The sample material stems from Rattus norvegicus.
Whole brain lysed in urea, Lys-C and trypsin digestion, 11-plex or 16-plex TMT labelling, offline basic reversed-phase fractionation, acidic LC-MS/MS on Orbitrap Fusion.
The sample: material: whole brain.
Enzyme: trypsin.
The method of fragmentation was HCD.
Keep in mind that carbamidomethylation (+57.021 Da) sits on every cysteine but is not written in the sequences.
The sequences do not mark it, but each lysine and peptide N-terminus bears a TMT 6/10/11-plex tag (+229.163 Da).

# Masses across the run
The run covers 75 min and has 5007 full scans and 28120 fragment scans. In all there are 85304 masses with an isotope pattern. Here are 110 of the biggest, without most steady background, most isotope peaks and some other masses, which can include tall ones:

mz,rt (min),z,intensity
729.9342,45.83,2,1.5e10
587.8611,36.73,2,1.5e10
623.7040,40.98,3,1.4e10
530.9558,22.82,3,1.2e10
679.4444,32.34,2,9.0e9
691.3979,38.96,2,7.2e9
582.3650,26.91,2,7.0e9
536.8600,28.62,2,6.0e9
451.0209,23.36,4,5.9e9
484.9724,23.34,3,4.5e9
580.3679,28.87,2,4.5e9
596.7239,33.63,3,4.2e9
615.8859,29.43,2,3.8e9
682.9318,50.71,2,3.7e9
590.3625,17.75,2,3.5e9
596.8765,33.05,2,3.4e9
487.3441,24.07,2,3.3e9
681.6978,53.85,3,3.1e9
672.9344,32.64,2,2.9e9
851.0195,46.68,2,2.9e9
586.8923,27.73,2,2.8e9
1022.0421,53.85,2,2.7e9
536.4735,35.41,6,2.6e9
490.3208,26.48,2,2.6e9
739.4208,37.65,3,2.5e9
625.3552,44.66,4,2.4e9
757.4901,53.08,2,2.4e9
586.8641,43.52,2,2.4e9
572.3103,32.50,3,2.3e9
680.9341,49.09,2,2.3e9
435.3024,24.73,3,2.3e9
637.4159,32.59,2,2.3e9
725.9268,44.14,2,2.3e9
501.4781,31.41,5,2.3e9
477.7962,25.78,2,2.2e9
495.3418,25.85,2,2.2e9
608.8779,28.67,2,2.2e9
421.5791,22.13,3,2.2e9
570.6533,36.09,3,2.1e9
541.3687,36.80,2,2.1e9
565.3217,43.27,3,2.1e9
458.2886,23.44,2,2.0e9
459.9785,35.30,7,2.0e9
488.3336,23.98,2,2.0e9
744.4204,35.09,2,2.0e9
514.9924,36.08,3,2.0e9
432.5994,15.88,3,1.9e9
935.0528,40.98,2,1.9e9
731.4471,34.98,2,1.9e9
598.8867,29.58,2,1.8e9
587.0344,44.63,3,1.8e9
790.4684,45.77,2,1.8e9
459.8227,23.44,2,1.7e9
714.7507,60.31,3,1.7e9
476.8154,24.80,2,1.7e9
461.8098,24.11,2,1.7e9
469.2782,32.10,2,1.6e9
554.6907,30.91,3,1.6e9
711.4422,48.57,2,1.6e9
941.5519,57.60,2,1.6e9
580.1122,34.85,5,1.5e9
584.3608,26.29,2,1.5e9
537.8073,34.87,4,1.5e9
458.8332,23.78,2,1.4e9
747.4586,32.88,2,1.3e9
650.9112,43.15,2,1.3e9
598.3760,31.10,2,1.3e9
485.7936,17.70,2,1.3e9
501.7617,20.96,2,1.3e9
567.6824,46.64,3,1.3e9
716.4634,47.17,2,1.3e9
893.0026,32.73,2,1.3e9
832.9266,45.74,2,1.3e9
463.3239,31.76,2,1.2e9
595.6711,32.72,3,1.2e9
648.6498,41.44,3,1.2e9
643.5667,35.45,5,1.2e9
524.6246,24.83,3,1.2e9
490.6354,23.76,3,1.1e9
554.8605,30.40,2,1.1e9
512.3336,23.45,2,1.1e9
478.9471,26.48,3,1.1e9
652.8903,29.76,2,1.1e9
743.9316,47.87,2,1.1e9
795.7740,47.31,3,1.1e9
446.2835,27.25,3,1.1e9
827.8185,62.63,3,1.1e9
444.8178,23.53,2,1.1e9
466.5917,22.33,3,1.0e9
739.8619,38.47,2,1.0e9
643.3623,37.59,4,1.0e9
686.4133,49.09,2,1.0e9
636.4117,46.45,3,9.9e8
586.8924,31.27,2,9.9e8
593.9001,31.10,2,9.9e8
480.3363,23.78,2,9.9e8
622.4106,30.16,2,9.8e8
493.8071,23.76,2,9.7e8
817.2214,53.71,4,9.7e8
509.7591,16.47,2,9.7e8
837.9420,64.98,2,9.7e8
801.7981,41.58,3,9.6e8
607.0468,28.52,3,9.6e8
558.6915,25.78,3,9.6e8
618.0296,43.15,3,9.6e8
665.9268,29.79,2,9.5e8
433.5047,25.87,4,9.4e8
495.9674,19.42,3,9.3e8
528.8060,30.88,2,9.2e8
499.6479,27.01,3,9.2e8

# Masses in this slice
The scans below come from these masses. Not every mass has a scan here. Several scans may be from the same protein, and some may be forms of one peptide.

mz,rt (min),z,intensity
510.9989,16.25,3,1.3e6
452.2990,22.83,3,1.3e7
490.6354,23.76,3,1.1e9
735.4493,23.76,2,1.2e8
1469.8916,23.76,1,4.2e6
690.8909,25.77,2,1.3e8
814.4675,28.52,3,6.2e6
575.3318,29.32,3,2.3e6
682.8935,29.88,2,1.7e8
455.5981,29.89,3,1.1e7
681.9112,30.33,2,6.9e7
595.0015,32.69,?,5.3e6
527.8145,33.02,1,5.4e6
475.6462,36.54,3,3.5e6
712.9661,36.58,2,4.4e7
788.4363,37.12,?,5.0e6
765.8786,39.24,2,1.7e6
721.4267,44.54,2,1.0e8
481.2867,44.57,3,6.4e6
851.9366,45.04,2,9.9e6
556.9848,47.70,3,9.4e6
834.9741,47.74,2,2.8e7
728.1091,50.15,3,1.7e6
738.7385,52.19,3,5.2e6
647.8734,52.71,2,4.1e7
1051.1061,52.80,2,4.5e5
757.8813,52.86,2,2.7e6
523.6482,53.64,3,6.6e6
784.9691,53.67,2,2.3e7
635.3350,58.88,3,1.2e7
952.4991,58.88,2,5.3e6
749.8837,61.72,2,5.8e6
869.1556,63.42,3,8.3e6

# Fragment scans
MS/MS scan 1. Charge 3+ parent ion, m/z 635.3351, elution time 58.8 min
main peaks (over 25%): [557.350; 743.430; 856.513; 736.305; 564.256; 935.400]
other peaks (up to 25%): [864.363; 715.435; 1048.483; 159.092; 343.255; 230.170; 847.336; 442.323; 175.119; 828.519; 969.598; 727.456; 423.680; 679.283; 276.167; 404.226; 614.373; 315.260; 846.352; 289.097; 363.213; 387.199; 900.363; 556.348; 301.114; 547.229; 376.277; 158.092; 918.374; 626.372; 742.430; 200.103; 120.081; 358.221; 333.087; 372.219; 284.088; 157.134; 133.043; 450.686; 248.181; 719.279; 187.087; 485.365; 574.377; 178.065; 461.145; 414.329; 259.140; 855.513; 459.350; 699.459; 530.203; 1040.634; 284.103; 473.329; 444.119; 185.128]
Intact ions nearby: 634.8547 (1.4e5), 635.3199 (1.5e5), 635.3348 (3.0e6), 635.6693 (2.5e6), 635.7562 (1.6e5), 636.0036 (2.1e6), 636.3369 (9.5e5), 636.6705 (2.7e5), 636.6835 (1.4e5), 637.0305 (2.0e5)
Ion assignments: 175.119 [y1+]; 276.167 [y2+]; 404.226 [y3+]; 564.256 [y4+]; 679.283 [y5+]; 736.305 [y6+]; 864.363 [y7+]; 935.400 [y8+]; 1048.483 [y9+]; 343.255 [b1+]; 442.323 [b2+]; 557.350 [b3+]; 743.430 [b4+]; 856.513 [b5+]; 969.598 [b6+]; 1040.634 [b7+]; 158.092 [y1-NH3+]; 259.140 [y2-NH3+]; 387.199 [y3-NH3+]; 547.229 [y4-NH3+]; 719.279 [y6-NH3+]; 846.352 [y7-H2O+]; 847.336 [y7-NH3+]; 423.680 [y7-H2O++]; 918.374 [y8-NH3+]; 315.260 [a1+]; 414.329 [a2+]; 715.435 [a4+]; 828.519 [a5+]; 157.134 [int. LA-CO]; 185.128 [int. LA]; 200.103 [int. AQ]; 289.097 [int. CQ]; 301.114 [int. QGD]; 333.087 [int. GDC]; 461.145 [int. QGDC]; 133.043 [Imm-C(cam)]; 159.092 [Imm-W]; 230.170 [cleaved tag]
Putative IDs:
  LVDWLLAQGDCQTR, 0.99
From: Phosphatidylinositol 3,4,5-trisphosphate-dependent Rac exchanger 1 protein (Prex1, A0A8I6GLR6)

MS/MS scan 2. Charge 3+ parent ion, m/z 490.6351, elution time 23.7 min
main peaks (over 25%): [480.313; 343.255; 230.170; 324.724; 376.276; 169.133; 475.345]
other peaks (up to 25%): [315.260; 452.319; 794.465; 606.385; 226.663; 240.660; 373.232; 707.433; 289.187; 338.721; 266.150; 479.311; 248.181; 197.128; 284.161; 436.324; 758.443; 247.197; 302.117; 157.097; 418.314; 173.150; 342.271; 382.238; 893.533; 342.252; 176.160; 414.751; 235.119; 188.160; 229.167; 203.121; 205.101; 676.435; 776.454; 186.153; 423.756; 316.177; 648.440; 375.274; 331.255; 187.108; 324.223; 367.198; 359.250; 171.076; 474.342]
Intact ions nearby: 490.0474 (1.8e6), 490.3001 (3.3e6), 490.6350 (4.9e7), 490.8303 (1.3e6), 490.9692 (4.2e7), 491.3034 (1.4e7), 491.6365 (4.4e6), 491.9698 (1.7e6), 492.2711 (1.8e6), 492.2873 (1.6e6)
Ion assignments: 376.276 [y1+]; 475.345 [y2+]; 606.385 [y3+]; 707.433 [y4+]; 794.465 [y5+]; 893.533 [y6+]; 343.255 [b1+]; 480.313 [b2+]; 240.660 [b2++]; 289.187 [b3++]; 676.435 [b4+]; 338.721 [b4++]; 382.238 [b5++]; 359.250 [y1-NH3+]; 776.454 [y5-H2O+]; 373.232 [b5-H2O++]; 423.756 [b6-H2O++]; 315.260 [a1+]; 452.319 [a2+]; 648.440 [a4+]; 169.133 [int. PV-CO]; 187.108 [int. VS]; 197.128 [int. PV]; 235.119 [int. HP]; 266.150 [int. PVS-H2O]; 284.161 [int. PVS]; 230.170 [cleaved tag]
Putative IDs:
  IHPVSTMVK, 0.99
From: L-lactate dehydrogenase B chain (Ldhb, P42123)

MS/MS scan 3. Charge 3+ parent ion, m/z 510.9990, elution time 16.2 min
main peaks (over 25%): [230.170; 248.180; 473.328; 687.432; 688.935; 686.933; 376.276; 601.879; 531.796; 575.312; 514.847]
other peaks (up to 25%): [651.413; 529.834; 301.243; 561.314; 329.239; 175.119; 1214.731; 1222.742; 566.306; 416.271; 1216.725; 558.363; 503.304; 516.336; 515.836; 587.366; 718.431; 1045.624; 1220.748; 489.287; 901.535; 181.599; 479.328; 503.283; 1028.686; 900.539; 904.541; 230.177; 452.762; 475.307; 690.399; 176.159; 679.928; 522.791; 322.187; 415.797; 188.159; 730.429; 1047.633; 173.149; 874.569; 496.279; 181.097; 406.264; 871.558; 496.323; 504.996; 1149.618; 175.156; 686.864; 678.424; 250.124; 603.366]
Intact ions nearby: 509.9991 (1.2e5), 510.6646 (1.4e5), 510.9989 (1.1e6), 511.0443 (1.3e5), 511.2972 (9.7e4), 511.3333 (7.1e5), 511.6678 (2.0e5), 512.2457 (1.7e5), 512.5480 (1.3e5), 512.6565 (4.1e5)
Ion assignments: 376.276 [y1+]; 473.328 [y2+]; 415.797 [y3++]; 1028.686 [y5+]; 514.847 [y5++]; 558.363 [y6++]; 601.879 [y7++]; 329.239 [b1+]; 416.271 [b2+]; 503.304 [b3+]; 529.834 [b6++]; 301.243 [a1+]; 475.307 [a3+]; 504.996 [prec-H2O+++]; 230.170 [cleaved tag]
Putative IDs:
  VSSPTKPK, 0.99
From: General transcription factor 3C polypeptide 2 (Gtf3c2, A0A8I6A405)

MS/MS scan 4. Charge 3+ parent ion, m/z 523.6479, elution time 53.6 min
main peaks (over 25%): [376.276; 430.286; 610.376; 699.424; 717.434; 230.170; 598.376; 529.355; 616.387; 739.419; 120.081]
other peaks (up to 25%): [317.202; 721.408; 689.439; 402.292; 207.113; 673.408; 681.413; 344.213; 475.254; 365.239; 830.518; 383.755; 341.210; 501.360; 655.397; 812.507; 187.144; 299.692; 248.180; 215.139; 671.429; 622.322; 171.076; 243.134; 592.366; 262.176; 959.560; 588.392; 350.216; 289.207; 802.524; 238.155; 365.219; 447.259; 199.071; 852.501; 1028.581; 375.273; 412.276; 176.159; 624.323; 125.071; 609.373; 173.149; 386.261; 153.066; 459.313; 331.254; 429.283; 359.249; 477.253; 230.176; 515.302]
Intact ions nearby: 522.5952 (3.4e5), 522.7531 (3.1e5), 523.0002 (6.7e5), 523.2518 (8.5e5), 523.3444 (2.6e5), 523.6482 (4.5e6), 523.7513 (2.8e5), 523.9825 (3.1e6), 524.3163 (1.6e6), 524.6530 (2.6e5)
Ion assignments: 376.276 [y1+]; 262.176 [y2++]; 610.376 [y3+]; 739.419 [y4+]; 852.501 [y5+]; 317.202 [b1+]; 430.286 [b2+]; 529.355 [b3+]; 616.387 [b4+]; 717.434 [b5+]; 830.518 [b6+]; 959.560 [b7+]; 359.249 [y1-NH3+]; 592.366 [y3-H2O+]; 721.408 [y4-H2O+]; 412.276 [b2-H2O+]; 598.376 [b4-H2O+]; 699.424 [b5-H2O+]; 812.507 [b6-H2O+]; 1028.581 [b8-H2O+]; 289.207 [a1+]; 402.292 [a2+]; 501.360 [a3+]; 588.392 [a4+]; 689.439 [a5+]; 802.524 [a6+]; 187.144 [int. TL-CO]; 215.139 [int. TL]; 243.134 [int. LE]; 120.081 [Imm-F]; 230.170 [cleaved tag]
Putative IDs:
  SIVSTLESFK, 0.99
From: Katanin p60 ATPase-containing subunit A-like 1 (Katnal1, Q5XIK7)

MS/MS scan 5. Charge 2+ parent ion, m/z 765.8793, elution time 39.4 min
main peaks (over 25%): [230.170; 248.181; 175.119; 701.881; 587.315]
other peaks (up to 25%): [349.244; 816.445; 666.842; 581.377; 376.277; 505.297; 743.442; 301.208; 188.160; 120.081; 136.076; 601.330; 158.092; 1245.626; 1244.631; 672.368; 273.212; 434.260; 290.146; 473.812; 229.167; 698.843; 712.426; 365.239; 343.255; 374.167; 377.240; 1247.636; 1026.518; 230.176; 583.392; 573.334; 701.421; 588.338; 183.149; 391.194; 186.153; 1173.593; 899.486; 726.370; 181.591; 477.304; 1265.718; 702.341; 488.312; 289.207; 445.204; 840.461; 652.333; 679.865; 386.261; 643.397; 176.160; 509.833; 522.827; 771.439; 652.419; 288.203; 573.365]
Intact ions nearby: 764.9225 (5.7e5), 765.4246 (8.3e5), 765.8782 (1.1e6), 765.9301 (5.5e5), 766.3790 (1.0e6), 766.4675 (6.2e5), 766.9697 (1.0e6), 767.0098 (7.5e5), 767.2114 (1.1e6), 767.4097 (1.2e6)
Ion assignments: 175.119 [y1+]; 290.146 [y2+]; 391.194 [y3+]; 377.240 [b1+]; 434.260 [b2+]; 505.297 [b3+]; 652.333 [b4+]; 158.092 [y1-NH3+]; 374.167 [y3-NH3+]; 587.315 [y5-CH4SO+]; 702.341 [y6-CH4SO+]; 588.338 [b4-CH4SO+]; 701.421 [b5-CH4SO+]; 816.445 [b6-CH4SO+]; 349.244 [a1+]; 477.304 [a3+]; 120.081 [Imm-F]; 230.170 [cleaved tag]
Putative IDs:
  FGAM[Oxidation]LDM[Oxidation]LTDR, 0.99
From: CDP-diacylglycerol--inositol 3-phosphatidyltransferase (Cdipt, P70500)

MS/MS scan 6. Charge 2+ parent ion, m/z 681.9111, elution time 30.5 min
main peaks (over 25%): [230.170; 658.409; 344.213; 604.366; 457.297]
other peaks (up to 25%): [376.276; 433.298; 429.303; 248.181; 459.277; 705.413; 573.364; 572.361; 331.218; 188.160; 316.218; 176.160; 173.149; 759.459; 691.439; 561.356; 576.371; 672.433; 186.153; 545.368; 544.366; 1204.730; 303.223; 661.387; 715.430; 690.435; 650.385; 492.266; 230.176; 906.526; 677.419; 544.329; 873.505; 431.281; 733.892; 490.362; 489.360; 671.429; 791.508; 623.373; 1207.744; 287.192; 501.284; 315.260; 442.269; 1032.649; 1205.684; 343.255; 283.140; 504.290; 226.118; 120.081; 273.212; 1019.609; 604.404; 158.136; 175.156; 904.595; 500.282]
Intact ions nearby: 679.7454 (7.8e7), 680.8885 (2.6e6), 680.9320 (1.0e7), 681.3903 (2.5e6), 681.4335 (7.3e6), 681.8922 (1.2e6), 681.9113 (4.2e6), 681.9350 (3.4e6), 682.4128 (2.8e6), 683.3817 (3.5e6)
Ion assignments: 376.276 [y1+]; 433.298 [y2+]; 561.356 [y3+]; 658.409 [y4+]; 759.459 [y5+]; 906.526 [y6+]; 1019.609 [y7+]; 344.213 [b1+]; 457.297 [b2+]; 604.366 [b3+]; 705.413 [b4+]; 544.329 [y3-NH3+]; 316.218 [a1+]; 429.303 [a2+]; 576.371 [a3+]; 677.419 [a4+]; 226.118 [int. PQ]; 283.140 [int. PQG]; 120.081 [Imm-F]; 230.170 [cleaved tag]
Putative IDs:
  NLFTPQGK, 0.99
From: Mitochondrial carnitine/acylcarnitine carrier protein (Slc25a20, P97521)

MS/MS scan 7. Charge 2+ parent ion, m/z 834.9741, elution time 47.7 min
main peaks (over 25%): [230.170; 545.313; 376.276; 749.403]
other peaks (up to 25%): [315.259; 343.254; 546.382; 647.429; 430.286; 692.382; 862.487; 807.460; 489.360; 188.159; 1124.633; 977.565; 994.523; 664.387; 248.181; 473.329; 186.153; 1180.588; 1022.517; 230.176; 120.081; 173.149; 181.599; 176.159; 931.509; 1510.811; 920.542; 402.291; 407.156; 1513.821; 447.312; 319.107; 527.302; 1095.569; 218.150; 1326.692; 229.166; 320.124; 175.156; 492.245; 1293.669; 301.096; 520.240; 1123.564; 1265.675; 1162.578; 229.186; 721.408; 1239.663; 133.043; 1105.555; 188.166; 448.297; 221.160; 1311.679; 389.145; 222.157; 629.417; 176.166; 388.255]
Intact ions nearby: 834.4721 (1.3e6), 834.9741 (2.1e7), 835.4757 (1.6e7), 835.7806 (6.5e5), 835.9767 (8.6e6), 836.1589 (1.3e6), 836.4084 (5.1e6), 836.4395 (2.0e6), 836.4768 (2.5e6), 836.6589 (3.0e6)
Ion assignments: 376.276 [y1+]; 489.360 [y2+]; 546.382 [y3+]; 647.429 [y4+]; 807.460 [y5+]; 920.542 [y6+]; 977.565 [y7+]; 1124.633 [y8+]; 1239.663 [y9+]; 1326.692 [y10+]; 343.254 [b1+]; 430.286 [b2+]; 545.313 [b3+]; 692.382 [b4+]; 749.403 [b5+]; 862.487 [b6+]; 1022.517 [b7+]; 1123.564 [b8+]; 1180.588 [b9+]; 1293.669 [b10+]; 629.417 [y4-H2O+]; 527.302 [b3-H2O+]; 1105.555 [b8-H2O+]; 1162.578 [b9-H2O+]; 315.259 [a1+]; 402.291 [a2+]; 664.387 [a4+]; 721.408 [a5+]; 994.523 [a7+]; 1095.569 [a8+]; 1265.675 [a10+]; 301.096 [int. CTG-H2O]; 319.107 [int. CTG]; 320.124 [int. DFG]; 407.156 [int. SDFG]; 120.081 [Imm-F]; 133.043 [Imm-C(cam)]; 230.170 [cleaved tag]
Putative IDs:
  LSDFGLCTGLK, 0.99
From: non-specific serine/threonine protein kinase (Stk38, A0A8I6GKQ3)

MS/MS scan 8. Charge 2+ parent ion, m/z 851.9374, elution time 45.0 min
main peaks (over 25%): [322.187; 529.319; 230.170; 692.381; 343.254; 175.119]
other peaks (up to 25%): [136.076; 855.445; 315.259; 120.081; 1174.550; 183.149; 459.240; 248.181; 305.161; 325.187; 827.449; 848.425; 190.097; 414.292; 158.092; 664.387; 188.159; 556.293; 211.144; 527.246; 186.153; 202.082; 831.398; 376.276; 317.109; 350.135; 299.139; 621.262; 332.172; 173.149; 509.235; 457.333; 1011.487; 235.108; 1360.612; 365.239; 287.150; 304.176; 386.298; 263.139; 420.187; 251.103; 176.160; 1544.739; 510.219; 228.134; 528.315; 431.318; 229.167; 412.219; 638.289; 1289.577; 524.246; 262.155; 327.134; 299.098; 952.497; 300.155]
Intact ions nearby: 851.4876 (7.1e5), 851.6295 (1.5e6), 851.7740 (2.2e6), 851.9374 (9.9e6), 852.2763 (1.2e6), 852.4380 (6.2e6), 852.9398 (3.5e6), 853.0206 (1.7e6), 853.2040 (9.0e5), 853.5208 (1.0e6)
Ion assignments: 175.119 [y1+]; 322.187 [y2+]; 524.246 [y4+]; 638.289 [y5+]; 848.425 [y7+]; 1011.487 [y8+]; 1174.550 [y9+]; 1289.577 [y10+]; 1360.612 [y11+]; 343.254 [b1+]; 414.292 [b2+]; 529.319 [b3+]; 692.381 [b4+]; 855.445 [b5+]; 952.497 [b6+]; 158.092 [y1-NH3+]; 304.176 [y2-H2O+]; 305.161 [y2-NH3+]; 420.187 [y3-NH3+]; 621.262 [y5-NH3+]; 831.398 [y7-NH3+]; 315.259 [a1+]; 386.298 [a2+]; 664.387 [a4+]; 827.449 [a5+]; 183.149 [int. PI-CO]; 202.082 [int. NS]; 211.144 [int. PI]; 228.134 [int. IN]; 299.098 [int. NSD-H2O]; 299.139 [int. YY-CO]; 317.109 [int. NSD]; 325.187 [int. PIN]; 327.134 [int. YY]; 350.135 [int. ADY]; 412.219 [int. PINS]; 527.246 [int. PINSD]; 120.081 [Imm-F]; 136.076 [Imm-Y]; 230.170 [cleaved tag]
Putative IDs:
  LADYYPINSDFR, 0.99
From: Electrogenic sodium bicarbonate cotransporter 1 (Slc4a4, Q9JI66)

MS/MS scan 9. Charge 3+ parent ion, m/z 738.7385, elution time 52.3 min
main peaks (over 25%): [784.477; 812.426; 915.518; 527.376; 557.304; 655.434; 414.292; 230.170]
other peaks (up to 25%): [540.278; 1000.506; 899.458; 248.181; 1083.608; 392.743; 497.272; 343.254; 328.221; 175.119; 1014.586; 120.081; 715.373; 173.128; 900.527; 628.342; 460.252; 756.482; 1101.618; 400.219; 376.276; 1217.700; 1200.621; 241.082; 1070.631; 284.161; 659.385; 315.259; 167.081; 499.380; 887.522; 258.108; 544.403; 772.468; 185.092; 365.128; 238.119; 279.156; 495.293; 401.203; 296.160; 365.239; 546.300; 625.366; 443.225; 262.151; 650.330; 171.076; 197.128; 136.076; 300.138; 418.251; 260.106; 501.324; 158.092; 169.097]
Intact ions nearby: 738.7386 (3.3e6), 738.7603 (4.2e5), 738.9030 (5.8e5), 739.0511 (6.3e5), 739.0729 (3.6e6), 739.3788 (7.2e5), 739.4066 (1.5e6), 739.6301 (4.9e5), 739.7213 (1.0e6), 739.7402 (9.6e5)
Ion assignments: 175.119 [y1+]; 262.151 [y2+]; 460.252 [y4+]; 557.304 [y5+]; 279.156 [y5++]; 628.342 [y6+]; 715.373 [y7+]; 812.426 [y8+]; 899.458 [y9+]; 1000.506 [y10+]; 1200.621 [y12+]; 343.254 [b1+]; 414.292 [b2+]; 527.376 [b3+]; 655.434 [b4+]; 784.477 [b5+]; 915.518 [b6+]; 1014.586 [b7+]; 1101.618 [b8+]; 158.092 [y1-NH3+]; 443.225 [y4-NH3+]; 540.278 [y5-NH3+]; 1083.608 [b8-H2O+]; 315.259 [a1+]; 499.380 [a3+]; 756.482 [a5+]; 887.522 [a6+]; 167.081 [int. SP-H2O]; 169.097 [int. AP]; 185.092 [int. SP]; 258.108 [int. QE]; 296.160 [int. PPT]; 230.170 [cleaved tag]
Putative IDs:
  LAIQEMVSLTSPSAPPTSR, 0.99
From: Liprin-alpha-4 (Ppfia4, Q91Z80)

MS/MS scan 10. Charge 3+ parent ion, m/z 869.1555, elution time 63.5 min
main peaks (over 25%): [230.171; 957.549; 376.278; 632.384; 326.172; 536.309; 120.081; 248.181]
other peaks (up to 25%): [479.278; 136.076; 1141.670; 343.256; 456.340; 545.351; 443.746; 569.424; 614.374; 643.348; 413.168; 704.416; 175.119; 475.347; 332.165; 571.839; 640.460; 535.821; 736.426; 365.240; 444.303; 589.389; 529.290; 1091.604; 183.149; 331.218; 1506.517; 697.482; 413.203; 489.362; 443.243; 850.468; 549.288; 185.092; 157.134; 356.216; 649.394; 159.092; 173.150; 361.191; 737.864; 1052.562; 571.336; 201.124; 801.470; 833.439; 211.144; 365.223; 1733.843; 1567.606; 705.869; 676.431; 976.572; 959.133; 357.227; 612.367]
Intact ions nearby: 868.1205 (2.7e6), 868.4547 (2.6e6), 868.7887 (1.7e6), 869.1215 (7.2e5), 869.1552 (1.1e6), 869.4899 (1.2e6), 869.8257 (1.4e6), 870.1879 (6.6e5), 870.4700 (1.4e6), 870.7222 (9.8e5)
Ion assignments: 376.278 [y1+]; 536.309 [y2+]; 649.394 [y3+]; 736.426 [y4+]; 850.468 [y5+]; 1052.562 [y7+]; 331.218 [b1+]; 444.303 [b2+]; 545.351 [b3+]; 632.384 [b4+]; 957.549 [b7+]; 1141.670 [b9+]; 833.439 [y5-NH3+]; 614.374 [b4-H2O+]; 326.172 [int. PLD]; 413.203 [int. SPLD]; 230.171 [cleaved tag]
Putative IDs:
  TLTSPLDLAVALETTNSLCK, 0.99
From: Splicing factor, arginine/serine-rich 14 (Predicted) (Sugp2, A6KA71)

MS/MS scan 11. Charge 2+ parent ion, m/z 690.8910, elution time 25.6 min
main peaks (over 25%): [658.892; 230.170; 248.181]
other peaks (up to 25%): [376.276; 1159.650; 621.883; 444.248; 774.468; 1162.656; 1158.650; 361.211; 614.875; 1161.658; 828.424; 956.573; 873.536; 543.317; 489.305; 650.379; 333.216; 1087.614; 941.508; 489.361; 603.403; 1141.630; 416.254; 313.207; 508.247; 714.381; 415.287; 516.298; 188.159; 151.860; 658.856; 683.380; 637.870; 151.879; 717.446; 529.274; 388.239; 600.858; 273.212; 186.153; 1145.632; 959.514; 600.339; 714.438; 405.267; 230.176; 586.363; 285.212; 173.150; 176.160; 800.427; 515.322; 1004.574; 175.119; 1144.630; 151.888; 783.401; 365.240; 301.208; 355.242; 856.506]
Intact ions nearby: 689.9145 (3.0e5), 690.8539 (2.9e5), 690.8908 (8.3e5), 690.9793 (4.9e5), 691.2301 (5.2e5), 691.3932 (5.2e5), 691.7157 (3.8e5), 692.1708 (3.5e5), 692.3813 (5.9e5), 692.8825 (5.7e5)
Ion assignments: 376.276 [y1+]; 489.361 [y2+]; 603.403 [y3+]; 717.446 [y4+]; 774.468 [y5+]; 873.536 [y6+]; 361.211 [b1+]; 508.247 [b2+]; 856.506 [y6-NH3+]; 956.573 [y7-CH4SO+]; 444.248 [b2-CH4SO+]; 543.317 [b3-CH4SO+]; 600.339 [b4-CH4SO+]; 714.381 [b5-CH4SO+]; 828.424 [b6-CH4SO+]; 941.508 [b7-CH4SO+]; 333.216 [a1+]; 658.892 [prec-CH4SO++]; 230.170 [cleaved tag]
Putative IDs:
  MM[Oxidation]VGNNLK, 0.80
  M[Oxidation]MVGNNLK, 0.20
The site of the modification is ambiguous.
From: Calcineurin subunit B type 1 (Ppp3r1, P63100) (or a close relative)

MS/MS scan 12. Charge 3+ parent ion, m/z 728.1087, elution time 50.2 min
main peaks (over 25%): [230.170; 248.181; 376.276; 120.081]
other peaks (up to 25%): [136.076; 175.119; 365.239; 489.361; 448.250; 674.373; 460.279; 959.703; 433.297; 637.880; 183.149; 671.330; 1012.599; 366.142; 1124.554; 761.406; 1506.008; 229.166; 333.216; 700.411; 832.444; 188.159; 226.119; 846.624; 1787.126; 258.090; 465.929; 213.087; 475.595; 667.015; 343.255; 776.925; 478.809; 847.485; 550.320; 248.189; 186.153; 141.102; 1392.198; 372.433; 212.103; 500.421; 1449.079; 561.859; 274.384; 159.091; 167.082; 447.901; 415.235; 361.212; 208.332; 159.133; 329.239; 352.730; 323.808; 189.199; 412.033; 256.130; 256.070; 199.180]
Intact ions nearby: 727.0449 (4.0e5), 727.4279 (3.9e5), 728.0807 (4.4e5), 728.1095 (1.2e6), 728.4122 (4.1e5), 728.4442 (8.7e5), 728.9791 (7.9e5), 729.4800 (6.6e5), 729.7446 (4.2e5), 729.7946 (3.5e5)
Ion assignments: 376.276 [y1+]; 489.361 [y2+]; 846.624 [y3+]; 959.703 [y4+]; 361.212 [b1+]; 460.279 [b2+]; 674.373 [b4+]; 761.406 [b5+]; 832.444 [b6+]; 1124.554 [b8+]; 847.485 [b11++]; 333.216 [a1+]; 136.076 [Imm-Y]; 230.170 [cleaved tag]
Putative IDs:
  MVVDSAYEVIKLK, 0.99
From: L-lactate dehydrogenase B chain (Ldhb, P42123)

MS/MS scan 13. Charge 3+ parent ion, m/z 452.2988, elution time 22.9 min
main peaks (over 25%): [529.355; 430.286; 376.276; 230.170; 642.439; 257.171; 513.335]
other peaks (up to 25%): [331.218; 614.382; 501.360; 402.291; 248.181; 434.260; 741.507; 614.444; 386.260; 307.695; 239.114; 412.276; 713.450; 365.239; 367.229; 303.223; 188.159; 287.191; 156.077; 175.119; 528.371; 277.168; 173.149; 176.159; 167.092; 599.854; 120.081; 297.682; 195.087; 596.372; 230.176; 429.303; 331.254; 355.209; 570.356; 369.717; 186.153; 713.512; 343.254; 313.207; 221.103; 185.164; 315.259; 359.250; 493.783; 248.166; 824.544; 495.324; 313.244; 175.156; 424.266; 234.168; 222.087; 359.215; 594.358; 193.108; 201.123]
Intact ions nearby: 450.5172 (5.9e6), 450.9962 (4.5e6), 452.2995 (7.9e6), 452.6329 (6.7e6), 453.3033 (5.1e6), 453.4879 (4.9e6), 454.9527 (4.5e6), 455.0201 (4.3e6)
Ion assignments: 376.276 [y1+]; 513.335 [y2+]; 257.171 [y2++]; 614.382 [y3+]; 307.695 [y3++]; 713.450 [y4+]; 331.218 [b1+]; 430.286 [b2+]; 529.355 [b3+]; 642.439 [b4+]; 741.507 [b5+]; 359.250 [y1-NH3+]; 495.324 [y2-H2O+]; 596.372 [y3-H2O+]; 412.276 [b2-H2O+]; 824.544 [b6-H2O+]; 303.223 [a1+]; 402.291 [a2+]; 501.360 [a3+]; 614.444 [a4+]; 713.512 [a5+]; 201.123 [int. VT]; 221.103 [int. TH-H2O]; 239.114 [int. TH]; 230.170 [cleaved tag]
Putative IDs:
  TVVLVTHK, 0.99
From: ATP-binding cassette sub-family C member 8 (Abcc8, Q09429) (or a close relative)

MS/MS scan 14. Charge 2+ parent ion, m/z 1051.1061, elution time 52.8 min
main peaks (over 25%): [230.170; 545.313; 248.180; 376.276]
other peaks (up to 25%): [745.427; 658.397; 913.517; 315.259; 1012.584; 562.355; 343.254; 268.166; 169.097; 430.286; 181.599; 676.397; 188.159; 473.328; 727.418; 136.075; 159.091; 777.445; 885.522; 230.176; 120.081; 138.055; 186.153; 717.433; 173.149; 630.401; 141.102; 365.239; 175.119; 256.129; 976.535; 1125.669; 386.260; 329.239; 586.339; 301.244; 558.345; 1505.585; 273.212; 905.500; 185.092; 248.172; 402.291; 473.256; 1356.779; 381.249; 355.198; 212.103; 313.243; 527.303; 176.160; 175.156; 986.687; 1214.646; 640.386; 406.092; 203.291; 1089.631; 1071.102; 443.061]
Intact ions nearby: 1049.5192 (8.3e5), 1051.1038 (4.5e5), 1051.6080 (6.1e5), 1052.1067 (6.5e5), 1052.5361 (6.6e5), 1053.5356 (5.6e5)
Ion assignments: 376.276 [y1+]; 562.355 [y2+]; 676.397 [y3+]; 777.445 [y4+]; 905.500 [y5+]; 976.535 [y6+]; 1089.631 [y7+]; 1356.779 [y10+]; 343.254 [b1+]; 430.286 [b2+]; 545.313 [b3+]; 658.397 [b4+]; 745.427 [b5+]; 913.517 [b7+]; 1012.584 [b8+]; 1125.669 [b9+]; 586.339 [y8-NH3++]; 527.303 [b3-H2O+]; 640.386 [b4-H2O+]; 727.418 [b5-H2O+]; 315.259 [a1+]; 402.291 [a2+]; 630.401 [a4+]; 717.433 [a5+]; 885.522 [a7+]; 141.102 [int. PA-CO]; 169.097 [int. PA]; 185.092 [int. SP]; 256.129 [int. SPA]; 268.166 [int. PAV]; 355.198 [int. SPAV]; 381.249 [int. PAVI]; 159.091 [Imm-W]; 230.170 [cleaved tag]
Putative IDs:
  LSDLSPAVIAQTNWK, 0.99
From: DENN domain containing 5B (Dennd5b, A0A8I5ZYN4)

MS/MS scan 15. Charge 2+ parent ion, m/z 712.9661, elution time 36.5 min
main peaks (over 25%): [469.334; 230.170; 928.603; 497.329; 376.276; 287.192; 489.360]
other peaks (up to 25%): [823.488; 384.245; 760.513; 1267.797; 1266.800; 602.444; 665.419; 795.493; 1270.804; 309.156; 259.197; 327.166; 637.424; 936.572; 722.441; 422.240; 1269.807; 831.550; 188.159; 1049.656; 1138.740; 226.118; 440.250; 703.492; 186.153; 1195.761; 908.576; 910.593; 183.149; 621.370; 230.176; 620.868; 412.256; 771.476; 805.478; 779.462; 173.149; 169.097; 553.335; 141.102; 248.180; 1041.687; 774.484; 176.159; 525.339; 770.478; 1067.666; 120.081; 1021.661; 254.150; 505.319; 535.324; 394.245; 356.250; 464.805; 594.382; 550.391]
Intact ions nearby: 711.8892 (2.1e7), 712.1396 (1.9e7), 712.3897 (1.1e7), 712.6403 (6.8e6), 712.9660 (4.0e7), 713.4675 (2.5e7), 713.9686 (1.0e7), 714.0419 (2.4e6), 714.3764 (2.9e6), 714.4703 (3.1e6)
Ion assignments: 376.276 [y1+]; 489.360 [y2+]; 602.444 [y3+]; 703.492 [y4+]; 760.513 [y5+]; 831.550 [y6+]; 928.603 [y7+]; 464.805 [y7++]; 1041.687 [y8+]; 1138.740 [y9+]; 287.192 [b1+]; 384.245 [b2+]; 497.329 [b3+]; 594.382 [b4+]; 665.419 [b5+]; 722.441 [b6+]; 823.488 [b7+]; 936.572 [b8+]; 1049.656 [b9+]; 910.593 [y7-H2O+]; 805.478 [b7-H2O+]; 259.197 [a1+]; 356.250 [a2+]; 469.334 [a3+]; 637.424 [a5+]; 795.493 [a7+]; 908.576 [a8+]; 1021.661 [a9+]; 141.102 [int. PA-CO]; 169.097 [int. PA]; 226.118 [int. PAG]; 327.166 [int. PAGT]; 440.250 [int. PAGTI]; 553.335 [int. PAGTIL]; 230.170 [cleaved tag]
Putative IDs:
  GPLPAGTILK, 0.99
From: Host cell factor 1 (Hcfc1, D3ZN95)

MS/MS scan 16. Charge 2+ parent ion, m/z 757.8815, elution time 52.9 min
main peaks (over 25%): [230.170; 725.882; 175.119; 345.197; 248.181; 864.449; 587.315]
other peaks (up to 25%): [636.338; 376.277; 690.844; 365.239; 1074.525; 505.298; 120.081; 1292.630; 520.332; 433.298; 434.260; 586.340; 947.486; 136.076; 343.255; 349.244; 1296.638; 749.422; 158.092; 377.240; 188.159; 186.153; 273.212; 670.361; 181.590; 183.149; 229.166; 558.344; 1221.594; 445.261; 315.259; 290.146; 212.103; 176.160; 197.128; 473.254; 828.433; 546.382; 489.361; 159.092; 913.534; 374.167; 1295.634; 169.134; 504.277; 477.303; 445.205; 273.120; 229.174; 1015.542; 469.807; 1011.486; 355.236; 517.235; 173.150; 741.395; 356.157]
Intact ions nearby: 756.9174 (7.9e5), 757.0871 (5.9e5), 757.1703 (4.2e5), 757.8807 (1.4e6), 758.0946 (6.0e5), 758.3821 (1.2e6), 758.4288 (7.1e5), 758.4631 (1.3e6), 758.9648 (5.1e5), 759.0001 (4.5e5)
Compared with scan 5, the neutral mass is about 16.00 Da lighter. Shared peaks include scan 5's b1+, b2+, b3+, y1+ and y2+. Shifted by that mass: scan 5's b4+ to 636.338.
Ion assignments: 175.119 [y1+]; 290.146 [y2+]; 504.277 [y4+]; 377.240 [b1+]; 434.260 [b2+]; 505.298 [b3+]; 636.338 [b4+]; 749.422 [b5+]; 864.449 [b6+]; 1011.486 [b7+]; 158.092 [y1-NH3+]; 273.120 [y2-NH3+]; 374.167 [y3-NH3+]; 587.315 [y5-CH4SO+]; 1074.525 [y10-CH4SO+]; 947.486 [b7-CH4SO+]; 349.244 [a1+]; 477.303 [a3+]; 725.882 [prec-CH4SO++]; 120.081 [Imm-F]; 230.170 [cleaved tag]
Putative IDs:
  FGAMLDM[Oxidation]LTDR, 0.99
From: CDP-diacylglycerol--inositol 3-phosphatidyltransferase (Cdipt, P70500)

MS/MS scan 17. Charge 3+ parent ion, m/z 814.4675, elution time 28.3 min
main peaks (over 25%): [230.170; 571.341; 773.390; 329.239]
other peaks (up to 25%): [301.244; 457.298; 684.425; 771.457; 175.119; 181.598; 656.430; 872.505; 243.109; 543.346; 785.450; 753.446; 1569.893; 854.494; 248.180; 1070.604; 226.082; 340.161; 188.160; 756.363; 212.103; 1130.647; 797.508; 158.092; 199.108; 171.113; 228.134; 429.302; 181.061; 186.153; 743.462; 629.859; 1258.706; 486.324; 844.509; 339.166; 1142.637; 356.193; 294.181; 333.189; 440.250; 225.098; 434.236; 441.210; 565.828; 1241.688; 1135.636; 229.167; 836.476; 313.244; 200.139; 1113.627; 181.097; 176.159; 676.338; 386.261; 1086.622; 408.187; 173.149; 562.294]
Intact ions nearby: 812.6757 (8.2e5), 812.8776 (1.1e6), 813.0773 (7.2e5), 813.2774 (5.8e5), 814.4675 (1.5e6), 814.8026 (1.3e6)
Ion assignments: 175.119 [y1+]; 333.189 [y3+]; 434.236 [y4+]; 562.294 [y5+]; 676.338 [y6+]; 773.390 [y7+]; 1130.647 [y8+]; 565.828 [y8++]; 1258.706 [y9+]; 629.859 [y9++]; 1569.893 [y12+]; 785.450 [y12++]; 329.239 [b1+]; 457.298 [b2+]; 571.341 [b3+]; 684.425 [b4+]; 771.457 [b5+]; 872.505 [b6+]; 1070.604 [b8+]; 158.092 [y1-NH3+]; 756.363 [y7-NH3+]; 1113.627 [y8-NH3+]; 1241.688 [y9-NH3+]; 753.446 [b5-H2O+]; 854.494 [b6-H2O+]; 301.244 [a1+]; 429.302 [a2+]; 543.346 [a3+]; 656.430 [a4+]; 743.462 [a5+]; 844.509 [a6+]; 171.113 [int. TP-CO]; 181.097 [int. TP-H2O]; 199.108 [int. TP]; 200.139 [int. NL-CO]; 212.103 [int. PN]; 228.134 [int. NL]; 243.109 [int. QN]; 340.161 [int. PNQ]; 356.193 [int. QNL]; 440.250 [int. PTLQ]; 441.210 [int. PNQT]; 486.324 [int. QK]; 797.508 [int. PTLQK]; 230.170 [cleaved tag]
Putative IDs:
  VQNLSTPTLQKPNQTSAR, 0.99
From: Aquaporin-4 (Aqp4, A0A0G2K336)

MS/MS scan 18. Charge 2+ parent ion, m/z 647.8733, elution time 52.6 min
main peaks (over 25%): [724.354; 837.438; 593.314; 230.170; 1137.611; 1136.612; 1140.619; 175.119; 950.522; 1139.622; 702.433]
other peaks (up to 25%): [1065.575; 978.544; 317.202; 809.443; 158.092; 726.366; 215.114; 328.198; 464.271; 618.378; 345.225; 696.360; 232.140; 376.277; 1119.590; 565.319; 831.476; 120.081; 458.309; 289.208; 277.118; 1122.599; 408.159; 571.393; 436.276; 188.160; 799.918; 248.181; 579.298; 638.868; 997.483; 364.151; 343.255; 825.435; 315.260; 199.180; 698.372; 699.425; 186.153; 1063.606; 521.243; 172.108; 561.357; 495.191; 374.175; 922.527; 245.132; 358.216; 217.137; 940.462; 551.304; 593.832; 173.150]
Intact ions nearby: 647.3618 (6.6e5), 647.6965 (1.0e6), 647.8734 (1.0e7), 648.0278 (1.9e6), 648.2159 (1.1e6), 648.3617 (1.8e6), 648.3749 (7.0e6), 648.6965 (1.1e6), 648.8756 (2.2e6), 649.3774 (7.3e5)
Ion assignments: 175.119 [y1+]; 232.140 [y2+]; 345.225 [y3+]; 458.309 [y4+]; 571.393 [y5+]; 702.433 [y6+]; 831.476 [y7+]; 978.544 [y8+]; 317.202 [b1+]; 464.271 [b2+]; 593.314 [b3+]; 724.354 [b4+]; 837.438 [b5+]; 950.522 [b6+]; 1063.606 [b7+]; 158.092 [y1-NH3+]; 215.114 [y2-NH3+]; 328.198 [y3-NH3+]; 289.208 [a1+]; 436.276 [a2+]; 565.319 [a3+]; 696.360 [a4+]; 809.443 [a5+]; 922.527 [a6+]; 638.868 [prec-H2O++]; 217.137 [int. ML-CO]; 245.132 [int. ML]; 277.118 [int. FE]; 358.216 [int. MLI]; 374.175 [int. EML]; 408.159 [int. FEM]; 521.243 [int. FEML]; 120.081 [Imm-F]; 230.170 [cleaved tag]
Putative IDs:
  SFEMLILGR, 0.99
From: Solute carrier family 2, facilitated glucose transporter member 1 (Slc2a1, P11167)

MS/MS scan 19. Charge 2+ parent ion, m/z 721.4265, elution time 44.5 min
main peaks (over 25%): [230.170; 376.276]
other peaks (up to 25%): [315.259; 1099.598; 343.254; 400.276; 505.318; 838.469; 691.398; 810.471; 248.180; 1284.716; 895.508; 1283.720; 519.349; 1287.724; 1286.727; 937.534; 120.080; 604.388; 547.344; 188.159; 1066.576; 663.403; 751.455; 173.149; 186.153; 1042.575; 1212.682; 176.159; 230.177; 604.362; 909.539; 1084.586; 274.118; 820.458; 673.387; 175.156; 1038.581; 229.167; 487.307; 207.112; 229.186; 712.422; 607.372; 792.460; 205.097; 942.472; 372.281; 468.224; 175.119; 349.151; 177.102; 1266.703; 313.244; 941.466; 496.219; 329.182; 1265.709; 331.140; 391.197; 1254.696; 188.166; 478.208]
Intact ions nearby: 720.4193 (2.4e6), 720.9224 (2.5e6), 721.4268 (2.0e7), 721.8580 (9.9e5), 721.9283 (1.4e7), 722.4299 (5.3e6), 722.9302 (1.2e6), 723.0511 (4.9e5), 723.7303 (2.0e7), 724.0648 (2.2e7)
Ion assignments: 376.276 [y1+]; 505.318 [y2+]; 604.388 [y3+]; 751.455 [y4+]; 895.508 [y6+]; 1042.575 [y7+]; 1099.598 [y8+]; 343.254 [b1+]; 400.276 [b2+]; 547.344 [b3+]; 604.362 [b4+]; 691.398 [b5+]; 838.469 [b6+]; 937.534 [b7+]; 1066.576 [b8+]; 487.307 [y2-H2O+]; 673.387 [b5-H2O+]; 820.458 [b6-H2O+]; 315.259 [a1+]; 372.281 [a2+]; 519.349 [a3+]; 663.403 [a5+]; 810.471 [a6+]; 909.539 [a7+]; 1038.581 [a8+]; 712.422 [prec-H2O++]; 177.102 [int. GF-CO]; 205.097 [int. GF]; 349.151 [int. GFGS]; 391.197 [int. GSFV]; 120.080 [Imm-F]; 230.170 [cleaved tag]
Putative IDs:
  IGFGSFVEK, 0.85
  LGFGSFVEK, 0.10
I/L variants: identical fragment masses.
From: Integrin beta-1 (Itgb1, P49134) (or a close relative)

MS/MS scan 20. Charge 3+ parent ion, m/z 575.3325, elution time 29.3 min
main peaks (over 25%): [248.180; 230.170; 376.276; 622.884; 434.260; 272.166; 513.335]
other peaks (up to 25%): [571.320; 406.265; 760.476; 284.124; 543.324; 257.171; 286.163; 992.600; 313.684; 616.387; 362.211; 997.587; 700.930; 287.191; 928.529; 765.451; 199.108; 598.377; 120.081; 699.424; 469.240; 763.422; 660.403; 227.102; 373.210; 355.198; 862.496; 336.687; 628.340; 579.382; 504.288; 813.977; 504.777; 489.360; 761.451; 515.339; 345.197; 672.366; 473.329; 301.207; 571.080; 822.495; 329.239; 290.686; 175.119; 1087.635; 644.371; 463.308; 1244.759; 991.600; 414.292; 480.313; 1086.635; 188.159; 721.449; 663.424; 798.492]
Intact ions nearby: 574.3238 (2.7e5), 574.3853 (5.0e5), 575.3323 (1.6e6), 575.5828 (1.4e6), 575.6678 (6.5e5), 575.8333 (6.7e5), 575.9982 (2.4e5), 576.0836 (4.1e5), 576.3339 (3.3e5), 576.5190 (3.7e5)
Ion assignments: 376.276 [y1+]; 513.335 [y2+]; 257.171 [y2++]; 660.403 [y3+]; 761.451 [y4+]; 301.207 [b1+]; 414.292 [b2+]; 515.339 [b3+]; 616.387 [b4+]; 763.422 [b5+]; 862.496 [b6+]; 598.377 [b4-H2O+]; 699.424 [b5-CH4SO+]; 798.492 [b6-CH4SO+]; 120.081 [Imm-F]; 230.170 [cleaved tag]
Putative IDs:
  ALTTM[Oxidation]VTTFHK, 0.99
From: Protein S100-A5 (S100a5, P63083)

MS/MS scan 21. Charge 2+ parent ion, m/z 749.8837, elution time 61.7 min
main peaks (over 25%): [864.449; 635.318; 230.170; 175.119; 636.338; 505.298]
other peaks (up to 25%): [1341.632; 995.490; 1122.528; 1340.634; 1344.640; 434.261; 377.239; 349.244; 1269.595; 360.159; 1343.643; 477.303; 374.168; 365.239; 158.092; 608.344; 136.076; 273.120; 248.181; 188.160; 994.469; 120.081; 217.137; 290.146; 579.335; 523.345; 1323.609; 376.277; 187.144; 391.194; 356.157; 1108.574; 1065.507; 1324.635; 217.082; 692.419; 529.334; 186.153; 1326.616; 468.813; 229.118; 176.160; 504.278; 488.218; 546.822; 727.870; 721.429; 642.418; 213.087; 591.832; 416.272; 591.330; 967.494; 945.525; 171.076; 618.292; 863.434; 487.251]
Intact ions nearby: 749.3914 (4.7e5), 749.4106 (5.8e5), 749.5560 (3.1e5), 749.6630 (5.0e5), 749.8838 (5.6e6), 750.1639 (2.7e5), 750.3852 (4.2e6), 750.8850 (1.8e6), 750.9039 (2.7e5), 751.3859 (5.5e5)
Against scan 16, this peptide measures about 16.00 Da lighter. Shared peaks include that scan's b1+, b2+, b3+, b4+, b6+, y1+, y2+ and y4+. Moved by the same mass: scan 16's b7+ to 995.490.
Ion assignments: 175.119 [y1+]; 290.146 [y2+]; 391.194 [y3+]; 504.278 [y4+]; 635.318 [y5+]; 863.434 [y7+]; 994.469 [y8+]; 1065.507 [y9+]; 1122.528 [y10+]; 377.239 [b1+]; 434.261 [b2+]; 505.298 [b3+]; 636.338 [b4+]; 864.449 [b6+]; 995.490 [b7+]; 1108.574 [b8+]; 158.092 [y1-NH3+]; 273.120 [y2-NH3+]; 374.168 [y3-NH3+]; 487.251 [y4-NH3+]; 618.292 [y5-NH3+]; 349.244 [a1+]; 477.303 [a3+]; 608.344 [a4+]; 967.494 [a7+]; 217.082 [int. TD]; 229.118 [int. LD]; 360.159 [int. MLD]; 120.081 [Imm-F]; 230.170 [cleaved tag]
Putative IDs:
  FGAMLDMLTDR, 0.99
From: CDP-diacylglycerol--inositol 3-phosphatidyltransferase (Cdipt, P70500)

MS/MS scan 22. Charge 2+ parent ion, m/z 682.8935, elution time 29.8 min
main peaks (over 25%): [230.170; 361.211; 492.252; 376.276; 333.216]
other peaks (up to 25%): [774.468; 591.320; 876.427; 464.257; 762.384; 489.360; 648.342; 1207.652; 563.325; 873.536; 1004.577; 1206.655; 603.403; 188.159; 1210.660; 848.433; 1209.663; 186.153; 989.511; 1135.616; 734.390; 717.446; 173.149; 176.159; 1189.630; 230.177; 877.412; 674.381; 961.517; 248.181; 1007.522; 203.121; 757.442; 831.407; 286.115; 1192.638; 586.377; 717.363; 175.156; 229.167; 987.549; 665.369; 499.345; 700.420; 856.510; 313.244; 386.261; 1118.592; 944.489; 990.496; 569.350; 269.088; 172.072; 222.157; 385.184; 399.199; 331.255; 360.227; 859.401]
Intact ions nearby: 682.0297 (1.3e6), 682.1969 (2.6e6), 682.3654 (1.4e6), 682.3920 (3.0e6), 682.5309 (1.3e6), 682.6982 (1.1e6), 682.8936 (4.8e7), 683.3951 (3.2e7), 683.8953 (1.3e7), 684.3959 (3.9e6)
Ion assignments: 376.276 [y1+]; 489.360 [y2+]; 603.403 [y3+]; 717.446 [y4+]; 774.468 [y5+]; 873.536 [y6+]; 1004.577 [y7+]; 361.211 [b1+]; 492.252 [b2+]; 591.320 [b3+]; 648.342 [b4+]; 762.384 [b5+]; 876.427 [b6+]; 989.511 [b7+]; 586.377 [y3-NH3+]; 700.420 [y4-NH3+]; 757.442 [y5-NH3+]; 856.510 [y6-NH3+]; 987.549 [y7-NH3+]; 859.401 [b6-NH3+]; 333.216 [a1+]; 464.257 [a2+]; 563.325 [a3+]; 734.390 [a5+]; 848.433 [a6+]; 961.517 [a7+]; 674.381 [prec-NH3++]; 172.072 [int. GN]; 286.115 [int. GNN]; 385.184 [int. VGNN]; 399.199 [int. GNNL]; 230.170 [cleaved tag]
Putative IDs:
  MMVGNNLK, 0.99
From: Calcineurin subunit B type 1 (Ppp3r1, P63100) (or a close relative)

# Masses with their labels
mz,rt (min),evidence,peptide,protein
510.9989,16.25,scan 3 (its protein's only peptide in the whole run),VSSPTKPK,Gtf3c2 (rests on one peptide)
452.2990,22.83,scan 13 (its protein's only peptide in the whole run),TVVLVTHK,Abcc8 (or a close relative) (rests on one peptide)
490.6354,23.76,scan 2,IHPVSTMVK,Ldhb
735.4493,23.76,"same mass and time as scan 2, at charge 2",IHPVSTMVK,Ldhb
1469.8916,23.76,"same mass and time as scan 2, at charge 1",IHPVSTMVK,Ldhb
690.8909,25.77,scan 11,MM[Oxidation]VGNNLK (site uncertain),Ppp3r1 (or a close relative)
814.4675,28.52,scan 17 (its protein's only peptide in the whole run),VQNLSTPTLQKPNQTSAR,Aqp4 (rests on one peptide)
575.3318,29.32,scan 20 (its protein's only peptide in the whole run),ALTTM[Oxidation]VTTFHK,S100a5 (rests on one peptide)
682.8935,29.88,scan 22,MMVGNNLK,Ppp3r1 (or a close relative)
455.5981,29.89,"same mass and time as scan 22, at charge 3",MMVGNNLK,Ppp3r1 (or a close relative)
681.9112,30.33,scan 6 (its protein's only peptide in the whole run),NLFTPQGK,Slc25a20 (rests on one peptide)
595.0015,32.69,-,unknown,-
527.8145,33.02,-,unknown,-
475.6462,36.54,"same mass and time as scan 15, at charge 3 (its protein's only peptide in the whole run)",GPLPAGTILK,Hcfc1 (rests on one peptide)
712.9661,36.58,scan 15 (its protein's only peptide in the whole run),GPLPAGTILK,Hcfc1 (rests on one peptide)
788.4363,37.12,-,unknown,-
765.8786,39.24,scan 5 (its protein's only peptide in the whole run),FGAM[Oxidation]LDM[Oxidation]LTDR,Cdipt (rests on one peptide)
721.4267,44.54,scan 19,IGFGSFVEK,Itgb1 (or a close relative)
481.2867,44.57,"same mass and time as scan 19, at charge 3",IGFGSFVEK,Itgb1 (or a close relative)
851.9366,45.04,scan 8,LADYYPINSDFR,Slc4a4
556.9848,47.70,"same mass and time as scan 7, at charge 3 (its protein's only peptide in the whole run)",LSDFGLCTGLK,Stk38 (rests on one peptide)
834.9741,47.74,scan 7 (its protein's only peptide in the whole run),LSDFGLCTGLK,Stk38 (rests on one peptide)
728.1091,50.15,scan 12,MVVDSAYEVIKLK,Ldhb
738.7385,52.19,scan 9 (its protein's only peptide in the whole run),LAIQEMVSLTSPSAPPTSR,Ppfia4 (rests on one peptide)
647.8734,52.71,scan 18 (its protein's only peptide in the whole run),SFEMLILGR,Slc2a1 (rests on one peptide)
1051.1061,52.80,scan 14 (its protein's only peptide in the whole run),LSDLSPAVIAQTNWK,Dennd5b (rests on one peptide)
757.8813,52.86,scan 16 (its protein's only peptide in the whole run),FGAMLDM[Oxidation]LTDR,Cdipt (rests on one peptide)
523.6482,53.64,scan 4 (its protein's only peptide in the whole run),SIVSTLESFK,Katnal1 (rests on one peptide)
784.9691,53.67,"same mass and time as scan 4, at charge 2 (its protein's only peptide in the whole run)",SIVSTLESFK,Katnal1 (rests on one peptide)
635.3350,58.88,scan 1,LVDWLLAQGDCQTR,Prex1
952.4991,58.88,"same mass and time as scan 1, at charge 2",LVDWLLAQGDCQTR,Prex1
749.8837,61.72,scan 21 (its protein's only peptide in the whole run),FGAMLDMLTDR,Cdipt (rests on one peptide)
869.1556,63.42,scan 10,TLTSPLDLAVALETTNSLCK,Sugp2

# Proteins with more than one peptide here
- Scans 2 and 12: 2 peptides of L-lactate dehydrogenase B chain (Ldhb, P42123). These scans cover residues 234-246 and 271-279 of its 334 residues.